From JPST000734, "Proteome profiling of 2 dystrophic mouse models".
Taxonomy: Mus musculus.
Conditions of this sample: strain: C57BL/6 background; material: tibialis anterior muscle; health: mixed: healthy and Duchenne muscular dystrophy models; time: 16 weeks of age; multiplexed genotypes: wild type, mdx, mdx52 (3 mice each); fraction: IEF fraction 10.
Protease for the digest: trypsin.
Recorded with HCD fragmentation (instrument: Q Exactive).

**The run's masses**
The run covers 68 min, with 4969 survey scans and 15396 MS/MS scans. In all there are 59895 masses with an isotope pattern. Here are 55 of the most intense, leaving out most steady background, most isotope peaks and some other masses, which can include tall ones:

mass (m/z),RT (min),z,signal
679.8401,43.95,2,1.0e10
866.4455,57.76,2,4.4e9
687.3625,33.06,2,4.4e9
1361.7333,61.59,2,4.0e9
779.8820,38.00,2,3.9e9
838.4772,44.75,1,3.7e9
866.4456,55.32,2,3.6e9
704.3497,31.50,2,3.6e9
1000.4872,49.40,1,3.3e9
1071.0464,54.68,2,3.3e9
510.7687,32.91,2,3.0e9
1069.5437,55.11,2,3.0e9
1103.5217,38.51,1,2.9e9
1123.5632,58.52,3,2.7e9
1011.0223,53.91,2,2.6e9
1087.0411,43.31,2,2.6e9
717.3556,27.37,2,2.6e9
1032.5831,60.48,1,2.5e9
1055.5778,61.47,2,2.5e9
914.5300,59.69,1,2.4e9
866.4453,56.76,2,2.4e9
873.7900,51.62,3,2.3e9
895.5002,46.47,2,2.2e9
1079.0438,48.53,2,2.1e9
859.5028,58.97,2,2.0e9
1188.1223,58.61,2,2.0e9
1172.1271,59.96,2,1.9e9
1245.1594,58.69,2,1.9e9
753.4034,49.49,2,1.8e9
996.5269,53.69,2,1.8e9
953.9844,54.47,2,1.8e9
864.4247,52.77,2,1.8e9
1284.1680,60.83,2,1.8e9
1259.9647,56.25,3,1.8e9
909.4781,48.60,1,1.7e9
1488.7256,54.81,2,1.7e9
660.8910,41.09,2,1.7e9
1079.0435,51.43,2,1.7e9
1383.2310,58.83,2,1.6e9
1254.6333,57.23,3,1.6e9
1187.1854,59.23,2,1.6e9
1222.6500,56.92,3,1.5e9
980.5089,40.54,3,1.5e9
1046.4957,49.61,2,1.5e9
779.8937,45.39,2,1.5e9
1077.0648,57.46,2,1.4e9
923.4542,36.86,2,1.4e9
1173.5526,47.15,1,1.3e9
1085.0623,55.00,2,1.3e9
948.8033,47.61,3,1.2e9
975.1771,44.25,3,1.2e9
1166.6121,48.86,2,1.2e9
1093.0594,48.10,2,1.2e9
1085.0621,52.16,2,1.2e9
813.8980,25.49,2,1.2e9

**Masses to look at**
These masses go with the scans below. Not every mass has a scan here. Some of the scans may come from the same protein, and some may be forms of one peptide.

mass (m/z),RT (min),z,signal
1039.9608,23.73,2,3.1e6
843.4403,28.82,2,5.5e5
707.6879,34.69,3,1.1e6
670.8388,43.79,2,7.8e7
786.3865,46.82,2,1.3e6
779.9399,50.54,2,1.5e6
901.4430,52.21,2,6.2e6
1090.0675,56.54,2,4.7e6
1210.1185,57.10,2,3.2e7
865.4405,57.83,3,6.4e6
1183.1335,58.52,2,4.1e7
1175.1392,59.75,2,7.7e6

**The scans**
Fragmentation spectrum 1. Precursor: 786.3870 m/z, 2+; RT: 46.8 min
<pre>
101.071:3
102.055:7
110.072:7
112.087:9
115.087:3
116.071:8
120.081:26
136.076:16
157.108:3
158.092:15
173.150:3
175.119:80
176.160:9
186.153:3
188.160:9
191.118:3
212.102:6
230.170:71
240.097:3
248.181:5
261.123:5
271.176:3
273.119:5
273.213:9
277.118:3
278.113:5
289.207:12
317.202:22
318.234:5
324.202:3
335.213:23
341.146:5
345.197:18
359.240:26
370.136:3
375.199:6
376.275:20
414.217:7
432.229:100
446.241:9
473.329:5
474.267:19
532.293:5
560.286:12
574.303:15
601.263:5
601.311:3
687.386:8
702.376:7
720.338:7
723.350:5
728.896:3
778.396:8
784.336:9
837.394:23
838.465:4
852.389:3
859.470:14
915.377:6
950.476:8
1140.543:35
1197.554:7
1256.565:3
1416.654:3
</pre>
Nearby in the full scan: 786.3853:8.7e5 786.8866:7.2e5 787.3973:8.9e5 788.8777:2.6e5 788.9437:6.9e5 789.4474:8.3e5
First choice: [+229.1629]-SN[+0.9840]GAYNIFANDR
ID confidence: firm
Protein: Nidogen-1 (Nid1, P10493)
Explained peaks: [(112.087, "immonium R-NH3"), (120.081, "immonium F"), (136.076, "immonium Y"), (157.108, "y1-H2O"), (158.092, "y1-NH3"), (175.119, "y1"), (230.170, "intact tag"), (273.119, "y2-NH3"), (278.113, "internal YN"), (289.207, "a1"), (317.202, "b1"), (414.217, "b2-H2O"), (432.229, "b2"), (446.241, "internal NIFA"), (532.293, "a4"), (560.286, "b4"), (723.350, "b5"), (837.394, "b6"), (950.476, "b7"), (1140.543, "y10")]

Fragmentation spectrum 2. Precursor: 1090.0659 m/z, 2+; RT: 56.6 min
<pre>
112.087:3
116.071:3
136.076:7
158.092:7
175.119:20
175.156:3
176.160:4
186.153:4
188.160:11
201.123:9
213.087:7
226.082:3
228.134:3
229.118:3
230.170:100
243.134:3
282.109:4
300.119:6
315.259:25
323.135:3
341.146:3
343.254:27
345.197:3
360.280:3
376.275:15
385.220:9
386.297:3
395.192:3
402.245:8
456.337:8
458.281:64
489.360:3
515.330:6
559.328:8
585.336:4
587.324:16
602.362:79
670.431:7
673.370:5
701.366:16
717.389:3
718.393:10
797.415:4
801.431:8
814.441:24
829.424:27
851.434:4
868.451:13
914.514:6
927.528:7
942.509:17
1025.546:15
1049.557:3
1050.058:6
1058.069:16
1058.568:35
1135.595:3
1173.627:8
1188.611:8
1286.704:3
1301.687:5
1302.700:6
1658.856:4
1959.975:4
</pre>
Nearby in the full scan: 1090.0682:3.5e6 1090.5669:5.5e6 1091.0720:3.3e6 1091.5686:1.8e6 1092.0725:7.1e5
First choice: [+229.1629]-IDENQLM[+15.9949]YLPDSIGGLR
ID confidence: firm
Protein: Erbin (Erbin, Q80TH2)
Explained peaks: [(112.087, "immonium R-NH3"), (136.076, "immonium Y"), (158.092, "y1-NH3"), (175.119, "y1"), (201.123, "internal SI"), (213.087, "internal PD"), (228.134, "internal IGG"), (230.170, "intact tag"), (282.109, "internal PDS-H2O"), (300.119, "internal PDS"), (315.259, "a1"), (343.254, "b1"), (385.220, "y4-NH3"), (402.245, "y4"), (458.281, "b2"), (515.330, "y5"), (559.328, "a3"), (585.336, "y6-NH3"), (587.324, "b3"), (602.362, "y6"), (673.370, "a4"), (701.366, "b4"), (717.389, "y7"), (797.415, "y8-NH3"), (801.431, "a5"), (814.441, "y8"), (829.424, "b5"), (914.514, "a6"), (927.528, "y9"), (942.509, "b6"), (1025.546, "b7-CH4SO"), (1058.069, "precursor-CH4SO++"), (1058.568, "precursor-CH4SO++ isotope"), (1173.627, "y11-CH4SO"), (1188.611, "b8-CH4SO"), (1286.704, "y12-CH4SO"), (1301.687, "b9-CH4SO"), (1302.700, "b9-CH4SO isotope")]

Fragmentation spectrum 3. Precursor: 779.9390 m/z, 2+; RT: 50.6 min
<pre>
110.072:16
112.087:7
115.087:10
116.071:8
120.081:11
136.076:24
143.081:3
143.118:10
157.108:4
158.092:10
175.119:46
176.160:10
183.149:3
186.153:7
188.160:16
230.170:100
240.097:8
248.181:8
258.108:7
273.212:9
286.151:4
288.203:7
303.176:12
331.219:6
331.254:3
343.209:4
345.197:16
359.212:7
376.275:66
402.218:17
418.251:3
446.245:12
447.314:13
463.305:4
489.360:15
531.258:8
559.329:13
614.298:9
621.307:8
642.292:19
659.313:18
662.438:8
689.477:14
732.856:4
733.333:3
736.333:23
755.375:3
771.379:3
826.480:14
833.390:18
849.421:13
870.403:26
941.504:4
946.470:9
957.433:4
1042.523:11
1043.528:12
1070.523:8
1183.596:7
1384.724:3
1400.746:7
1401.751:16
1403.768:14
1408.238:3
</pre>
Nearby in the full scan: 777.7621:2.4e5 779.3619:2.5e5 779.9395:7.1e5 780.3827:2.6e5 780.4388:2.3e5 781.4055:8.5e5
First choice: [+229.1629]-GDEE[-18.0106]LDSLIK[+229.1629]
ID confidence: good
Protein: Histone H2A.Z (H2az1, P0C0S6) (or a close relative)
Explained peaks: [(230.170, "intact tag"), (376.275, "y1"), (402.218, "b2"), (489.360, "y2"), (531.258, "b3"), (614.298, "a4"), (642.292, "b4"), (689.477, "y4"), (755.375, "b5"), (870.403, "b6"), (957.433, "b7"), (1042.523, "a8"), (1043.528, "a8 isotope"), (1070.523, "b8"), (1183.596, "b9")]

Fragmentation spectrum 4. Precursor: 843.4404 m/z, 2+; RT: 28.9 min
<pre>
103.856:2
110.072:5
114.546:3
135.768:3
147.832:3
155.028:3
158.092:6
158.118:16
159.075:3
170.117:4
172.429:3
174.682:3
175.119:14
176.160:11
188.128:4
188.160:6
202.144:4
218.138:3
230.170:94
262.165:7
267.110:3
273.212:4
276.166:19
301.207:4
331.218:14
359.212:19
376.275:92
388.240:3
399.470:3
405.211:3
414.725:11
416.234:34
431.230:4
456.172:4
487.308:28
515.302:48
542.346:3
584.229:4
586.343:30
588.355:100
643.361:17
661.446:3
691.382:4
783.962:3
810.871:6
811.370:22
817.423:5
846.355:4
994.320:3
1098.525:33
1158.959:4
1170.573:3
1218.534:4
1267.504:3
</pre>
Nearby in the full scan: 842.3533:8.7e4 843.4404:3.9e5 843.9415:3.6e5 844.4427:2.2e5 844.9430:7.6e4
First choice: [+229.1629]-EGVAGPEGGDPDK[+229.1629]
ID confidence: firm
Protein: Uncharacterized protein C4orf54 homolog (E0CYV9)
Explained peaks: [(230.170, "intact tag"), (331.218, "a1"), (359.212, "b1"), (376.275, "y1"), (388.240, "a2"), (416.234, "b2"), (456.172, "internal PEGGD"), (487.308, "a3"), (515.302, "b3"), (586.343, "b4"), (588.355, "y3"), (643.361, "b5"), (817.423, "y6"), (1098.525, "b10")]

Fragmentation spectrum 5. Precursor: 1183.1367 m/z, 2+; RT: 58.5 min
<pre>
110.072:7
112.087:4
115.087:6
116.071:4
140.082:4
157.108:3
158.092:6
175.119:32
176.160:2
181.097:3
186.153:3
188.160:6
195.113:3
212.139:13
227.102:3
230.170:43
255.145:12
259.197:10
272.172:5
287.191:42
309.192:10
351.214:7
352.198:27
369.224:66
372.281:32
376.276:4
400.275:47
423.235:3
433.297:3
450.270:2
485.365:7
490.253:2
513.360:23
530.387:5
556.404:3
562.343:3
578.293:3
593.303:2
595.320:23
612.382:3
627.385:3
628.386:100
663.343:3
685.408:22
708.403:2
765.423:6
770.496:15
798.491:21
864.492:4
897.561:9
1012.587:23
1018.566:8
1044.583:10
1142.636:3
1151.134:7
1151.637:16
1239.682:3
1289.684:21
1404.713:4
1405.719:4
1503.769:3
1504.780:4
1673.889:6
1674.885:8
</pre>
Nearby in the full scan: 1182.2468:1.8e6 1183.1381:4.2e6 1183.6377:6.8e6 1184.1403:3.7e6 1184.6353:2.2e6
First choice: [+229.1629]-GLLDGLVN[+0.9840]GSTPM[+15.9949]VGIPEPPR
ID confidence: good
Not ruled out: [+229.1629]-GLLDGLVN[+0.9840]GSTP[+15.9949]MVGIPEPPR, speculative
Positional isomers that this scan does not fully resolve.
Protein: Synaptopodin 2-like protein (Synpo2l, Q8BWB1)
Explained peaks for the leading candidate: [(112.087, "immonium R-NH3"), (157.108, "y1-H2O"), (158.092, "y1-NH3"), (175.119, "y1"), (195.113, "internal PP"), (227.102, "internal PE"), (230.170, "intact tag"), (255.145, "y2-NH3"), (259.197, "a1"), (272.172, "y2"), (287.191, "b1"), (351.214, "y3-H2O"), (352.198, "y3-NH3"), (369.224, "y3"), (372.281, "a2"), (400.275, "b2"), (485.365, "a3"), (513.360, "b3"), (578.293, "y5-NH3"), (595.320, "y5"), (628.386, "b4"), (685.408, "b5"), (708.403, "y6"), (765.423, "y7"), (770.496, "a6"), (798.491, "b6"), (864.492, "y8"), (897.561, "b7"), (1012.587, "b8"), (1044.583, "y10-CH4SO"), (1151.134, "precursor-CH4SO++"), (1151.637, "precursor-CH4SO++ isotope"), (1239.682, "b11-H2O"), (1289.684, "y13-CH4SO"), (1404.713, "y14-CH4SO"), (1405.719, "y14-CH4SO isotope"), (1503.769, "y15-CH4SO"), (1504.780, "y15-CH4SO isotope"), (1673.889, "y17-CH4SO"), (1674.885, "y17-CH4SO isotope")]

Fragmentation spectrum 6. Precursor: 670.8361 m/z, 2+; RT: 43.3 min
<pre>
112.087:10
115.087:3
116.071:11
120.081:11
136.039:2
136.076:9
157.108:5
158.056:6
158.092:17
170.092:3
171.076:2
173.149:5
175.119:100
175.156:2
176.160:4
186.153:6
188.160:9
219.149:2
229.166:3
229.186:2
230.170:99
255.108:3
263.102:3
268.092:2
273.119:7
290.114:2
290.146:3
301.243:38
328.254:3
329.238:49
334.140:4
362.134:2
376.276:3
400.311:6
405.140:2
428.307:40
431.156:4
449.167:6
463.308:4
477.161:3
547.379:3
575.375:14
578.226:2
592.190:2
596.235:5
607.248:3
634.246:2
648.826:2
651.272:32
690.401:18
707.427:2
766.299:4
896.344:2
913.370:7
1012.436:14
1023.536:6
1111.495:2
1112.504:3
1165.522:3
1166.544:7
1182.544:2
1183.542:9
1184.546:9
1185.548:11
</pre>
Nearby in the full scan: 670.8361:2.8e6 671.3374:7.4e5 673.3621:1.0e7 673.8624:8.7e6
First choice: [+229.1629]-VVFDD[-18.0106]TYDR
ID confidence: fair
Not ruled out: [+229.1629]-VVFDDT[-18.0106]YDR, speculative
Positional isomers that this scan does not fully resolve.
Protein: Carbonic anhydrase 3 (Ca3, P16015)
Explained peaks for the leading candidate: [(112.087, "immonium R-NH3"), (120.081, "immonium F"), (136.076, "immonium Y"), (157.108, "y1-H2O"), (158.092, "y1-NH3"), (175.119, "y1"), (230.170, "intact tag"), (263.102, "internal FD"), (273.119, "y2-NH3"), (290.146, "y2"), (301.243, "a1"), (329.238, "b1"), (362.134, "internal D[-18.0106]TY"), (400.311, "a2"), (428.307, "b2"), (477.161, "internal DD[-18.0106]TY"), (547.379, "a3"), (575.375, "b3"), (634.246, "y5-NH3"), (651.272, "y5"), (690.401, "b4"), (766.299, "y6"), (896.344, "y7-NH3"), (913.370, "y7"), (1012.436, "y8")]

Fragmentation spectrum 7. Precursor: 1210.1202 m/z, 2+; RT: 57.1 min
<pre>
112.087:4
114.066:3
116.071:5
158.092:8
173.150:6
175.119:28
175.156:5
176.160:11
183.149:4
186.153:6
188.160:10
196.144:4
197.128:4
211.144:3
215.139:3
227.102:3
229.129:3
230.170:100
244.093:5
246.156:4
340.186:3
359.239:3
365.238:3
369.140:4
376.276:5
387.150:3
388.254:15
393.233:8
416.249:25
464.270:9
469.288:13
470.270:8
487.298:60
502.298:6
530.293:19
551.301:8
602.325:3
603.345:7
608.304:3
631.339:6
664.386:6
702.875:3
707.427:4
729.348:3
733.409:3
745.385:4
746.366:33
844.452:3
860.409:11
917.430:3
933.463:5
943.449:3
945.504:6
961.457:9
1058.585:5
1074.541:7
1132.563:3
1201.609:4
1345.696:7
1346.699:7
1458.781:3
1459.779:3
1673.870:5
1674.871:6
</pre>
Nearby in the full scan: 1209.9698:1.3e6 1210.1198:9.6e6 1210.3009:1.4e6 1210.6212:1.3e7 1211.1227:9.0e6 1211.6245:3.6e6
First choice: [+229.1629]-WNTDNTLGTEITVE[+14.0157]DQLAR
ID confidence: good
Protein: Non-selective voltage-gated ion channel VDAC1 (Vdac1, Q60932)
Explained peaks: [(112.087, "immonium R-NH3"), (158.092, "y1-NH3"), (175.119, "y1"), (197.128, "internal TL-H2O"), (215.139, "internal TL"), (229.129, "y2-NH3"), (230.170, "intact tag"), (244.093, "internal DQ"), (246.156, "y2"), (359.239, "y3"), (369.140, "internal E[+14.0157]DQ-H2O"), (387.150, "internal E[+14.0157]DQ"), (388.254, "a1"), (416.249, "b1"), (469.288, "y4-H2O"), (470.270, "y4-NH3"), (487.298, "y4"), (502.298, "a2"), (530.293, "b2"), (602.325, "y5"), (603.345, "a3"), (631.339, "b3"), (729.348, "b4-NH3"), (745.385, "y6"), (746.366, "b4"), (844.452, "y7"), (860.409, "b5"), (933.463, "a6"), (943.449, "b6-H2O"), (945.504, "y8"), (961.457, "b6"), (1058.585, "y9"), (1074.541, "b7"), (1201.609, "precursor-NH3++"), (1345.696, "y12"), (1346.699, "y12 isotope"), (1458.781, "y13"), (1459.779, "y13 isotope"), (1673.870, "y15"), (1674.871, "y15 isotope")]

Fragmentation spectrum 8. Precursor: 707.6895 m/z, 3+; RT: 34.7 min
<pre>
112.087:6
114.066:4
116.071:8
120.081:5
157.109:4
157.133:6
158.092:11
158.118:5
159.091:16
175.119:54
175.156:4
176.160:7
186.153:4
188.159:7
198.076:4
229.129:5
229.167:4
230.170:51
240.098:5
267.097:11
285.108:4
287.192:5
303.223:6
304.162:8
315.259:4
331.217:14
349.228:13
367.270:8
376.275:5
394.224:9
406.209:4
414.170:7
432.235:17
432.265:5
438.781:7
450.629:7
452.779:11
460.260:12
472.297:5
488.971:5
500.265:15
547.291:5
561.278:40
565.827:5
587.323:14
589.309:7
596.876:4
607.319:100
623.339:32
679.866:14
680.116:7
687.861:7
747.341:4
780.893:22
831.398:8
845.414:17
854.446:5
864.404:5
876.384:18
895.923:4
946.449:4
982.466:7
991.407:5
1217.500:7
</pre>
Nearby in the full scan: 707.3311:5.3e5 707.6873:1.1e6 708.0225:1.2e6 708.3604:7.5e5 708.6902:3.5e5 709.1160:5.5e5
First choice: [+229.1629]-TQ[+0.9840]SK[+229.1629]PEDEADEWAR
ID confidence: firm
Protein: LIM domain-binding protein 3 (Ldb3, Q9JKS4)
Explained peaks: [(112.087, "immonium R-NH3"), (157.109, "y1-H2O"), (158.092, "y1-NH3"), (159.091, "immonium W"), (175.119, "y1"), (229.129, "y2-NH3"), (230.170, "intact tag"), (303.223, "a1"), (331.217, "b1"), (432.235, "y3"), (432.265, "a2"), (452.779, "b4++"), (460.260, "b2"), (547.291, "b3"), (561.278, "y4"), (565.827, "b6++"), (623.339, "b7++"), (687.861, "b8++"), (747.341, "y6"), (780.893, "b10++"), (831.398, "y12++"), (845.414, "b11++"), (876.384, "y7"), (895.923, "y13++"), (991.407, "y8"), (1217.500, "y10")]

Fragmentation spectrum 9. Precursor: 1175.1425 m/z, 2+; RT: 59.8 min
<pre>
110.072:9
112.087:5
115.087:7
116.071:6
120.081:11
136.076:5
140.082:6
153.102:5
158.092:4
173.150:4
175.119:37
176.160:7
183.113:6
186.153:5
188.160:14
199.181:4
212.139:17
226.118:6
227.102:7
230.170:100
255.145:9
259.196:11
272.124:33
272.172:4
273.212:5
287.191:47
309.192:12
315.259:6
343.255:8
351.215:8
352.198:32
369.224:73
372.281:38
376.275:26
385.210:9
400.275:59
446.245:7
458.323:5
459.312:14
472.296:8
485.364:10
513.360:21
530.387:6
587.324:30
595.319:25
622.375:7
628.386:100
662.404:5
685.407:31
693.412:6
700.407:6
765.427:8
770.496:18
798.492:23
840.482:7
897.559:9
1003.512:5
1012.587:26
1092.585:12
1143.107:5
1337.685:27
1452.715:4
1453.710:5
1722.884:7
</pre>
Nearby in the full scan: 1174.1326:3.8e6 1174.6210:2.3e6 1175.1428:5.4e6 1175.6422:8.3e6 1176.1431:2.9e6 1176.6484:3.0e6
Relative to scan 5, this peptide measures about 15.99 Da lighter. Recurring here: scan 5's b6, b7, b8, y1, y2, y3, y5 and y7.
First choice: [+229.1629]-GLLDGLVN[+0.9840]GSTPMVGIPEPPR
ID confidence: firm
Protein: Synaptopodin 2-like protein (Synpo2l, Q8BWB1)
Explained peaks: [(112.087, "immonium R-NH3"), (158.092, "y1-NH3"), (175.119, "y1"), (227.102, "internal PE"), (230.170, "intact tag"), (255.145, "y2-NH3"), (259.196, "a1"), (272.124, "internal VN[+0.9840]G"), (272.172, "y2"), (287.191, "b1"), (351.215, "y3-H2O"), (352.198, "y3-NH3"), (369.224, "y3"), (372.281, "a2"), (385.210, "internal DGLV"), (400.275, "b2"), (485.364, "a3"), (513.360, "b3"), (595.319, "y5"), (628.386, "b4"), (685.407, "b5"), (765.427, "y7"), (770.496, "a6"), (798.492, "b6"), (897.559, "b7"), (1012.587, "b8"), (1092.585, "y10"), (1337.685, "y13"), (1452.715, "y14"), (1453.710, "y14 isotope")]

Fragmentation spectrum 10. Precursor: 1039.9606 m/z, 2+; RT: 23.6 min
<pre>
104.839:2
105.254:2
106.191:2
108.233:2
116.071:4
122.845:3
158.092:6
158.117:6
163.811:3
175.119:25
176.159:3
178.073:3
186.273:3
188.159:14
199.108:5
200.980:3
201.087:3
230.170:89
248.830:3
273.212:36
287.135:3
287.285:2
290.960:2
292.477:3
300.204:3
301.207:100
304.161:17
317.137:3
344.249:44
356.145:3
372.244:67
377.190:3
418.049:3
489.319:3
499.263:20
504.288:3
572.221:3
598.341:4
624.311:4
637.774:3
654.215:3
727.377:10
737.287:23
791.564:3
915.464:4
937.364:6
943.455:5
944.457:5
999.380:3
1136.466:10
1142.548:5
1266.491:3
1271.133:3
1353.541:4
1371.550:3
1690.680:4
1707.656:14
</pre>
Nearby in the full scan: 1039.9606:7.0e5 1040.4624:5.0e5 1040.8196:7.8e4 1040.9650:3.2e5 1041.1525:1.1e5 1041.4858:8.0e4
First choice: [+229.1629]-AAPEESEAQAEGC[+57.0215]SEER
ID confidence: firm
Protein: H/ACA ribonucleoprotein complex subunit 2 (Nhp2, Q9CRB2)
Explained peaks: [(158.092, "y1-NH3"), (175.119, "y1"), (201.087, "internal EA"), (230.170, "intact tag"), (273.212, "a1"), (287.135, "y2-NH3"), (301.207, "b1"), (304.161, "y2"), (344.249, "a2"), (356.145, "internal PEE"), (372.244, "b2"), (572.221, "internal PEESE"), (598.341, "b4"), (727.377, "b5"), (737.287, "y6"), (915.464, "a7"), (937.364, "y8"), (943.455, "b7"), (944.457, "b7 isotope"), (1136.466, "y10"), (1142.548, "b9"), (1707.656, "y15")]

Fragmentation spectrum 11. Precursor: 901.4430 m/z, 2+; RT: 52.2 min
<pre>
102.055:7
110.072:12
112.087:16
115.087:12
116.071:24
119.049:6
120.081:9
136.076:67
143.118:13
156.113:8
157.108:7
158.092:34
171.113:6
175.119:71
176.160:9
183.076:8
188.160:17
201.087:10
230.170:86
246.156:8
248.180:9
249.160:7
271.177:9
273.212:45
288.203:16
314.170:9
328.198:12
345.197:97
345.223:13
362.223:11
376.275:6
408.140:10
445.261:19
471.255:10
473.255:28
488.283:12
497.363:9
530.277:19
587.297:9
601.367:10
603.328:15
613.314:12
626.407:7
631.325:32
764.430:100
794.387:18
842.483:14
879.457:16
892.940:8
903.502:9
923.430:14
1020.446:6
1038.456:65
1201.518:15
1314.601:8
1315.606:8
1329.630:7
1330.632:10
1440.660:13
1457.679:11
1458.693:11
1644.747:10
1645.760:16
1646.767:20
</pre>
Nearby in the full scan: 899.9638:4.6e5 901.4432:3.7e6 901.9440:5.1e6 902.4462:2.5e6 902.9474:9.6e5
First choice: [+229.1629]-DQGTYEDYLE[+14.0157]GLR
ID confidence: good
Protein: Myosin light chain 6B (Myl6b, Q8CI43)
Explained peaks: [(102.055, "immonium E"), (112.087, "immonium R-NH3"), (136.076, "immonium Y"), (143.118, "internal GL-CO"), (157.108, "y1-H2O"), (158.092, "y1-NH3"), (171.113, "internal GL"), (175.119, "y1"), (183.076, "internal E[+14.0157]G-H2O"), (201.087, "internal E[+14.0157]G"), (230.170, "intact tag"), (271.177, "y2-NH3"), (288.203, "y2"), (314.170, "internal LE[+14.0157]G"), (328.198, "y3-NH3"), (345.197, "b1"), (345.223, "y3"), (408.140, "internal YED"), (445.261, "a2"), (471.255, "y4-NH3"), (473.255, "b2"), (488.283, "y4"), (530.277, "b3"), (601.367, "y5"), (603.328, "a4"), (613.314, "b4-H2O"), (631.325, "b4"), (764.430, "y6"), (794.387, "b5"), (879.457, "y7"), (923.430, "b6"), (1020.446, "b7-H2O"), (1038.456, "b7"), (1201.518, "b8"), (1314.601, "b9"), (1315.606, "b9 isotope"), (1329.630, "y11"), (1330.632, "y11 isotope")]

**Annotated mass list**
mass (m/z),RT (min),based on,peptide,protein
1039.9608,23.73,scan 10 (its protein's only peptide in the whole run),[+229.1629]-AAPEESEAQAEGC[+57.0215]SEER,Nhp2 (rests on one peptide)
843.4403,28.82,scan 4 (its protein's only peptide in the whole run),[+229.1629]-EGVAGPEGGDPDK[+229.1629],Uncharacterized protein C4orf54 homolog (E0CYV9) (rests on one peptide)
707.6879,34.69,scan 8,[+229.1629]-TQ[+0.9840]SK[+229.1629]PEDEADEWAR,Ldb3
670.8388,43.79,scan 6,[+229.1629]-VVFDD[-18.0106]TYDR (site uncertain),Ca3
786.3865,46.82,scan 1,[+229.1629]-SN[+0.9840]GAYNIFANDR,Nid1
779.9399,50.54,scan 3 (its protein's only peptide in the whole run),[+229.1629]-GDEE[-18.0106]LDSLIK[+229.1629],H2az1 (or a close relative) (rests on one peptide)
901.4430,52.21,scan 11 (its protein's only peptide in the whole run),[+229.1629]-DQGTYEDYLE[+14.0157]GLR,Myl6b (rests on one peptide)
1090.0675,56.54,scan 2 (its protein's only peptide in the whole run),[+229.1629]-IDENQLM[+15.9949]YLPDSIGGLR,Erbin (rests on one peptide)
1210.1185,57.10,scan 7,[+229.1629]-WNTDNTLGTEITVE[+14.0157]DQLAR,Vdac1
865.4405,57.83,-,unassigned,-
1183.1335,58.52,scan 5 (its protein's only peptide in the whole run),[+229.1629]-GLLDGLVN[+0.9840]GSTPM[+15.9949]VGIPEPPR (site uncertain),Synpo2l (rests on one peptide)
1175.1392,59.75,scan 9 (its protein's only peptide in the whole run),[+229.1629]-GLLDGLVN[+0.9840]GSTPMVGIPEPPR,Synpo2l (rests on one peptide)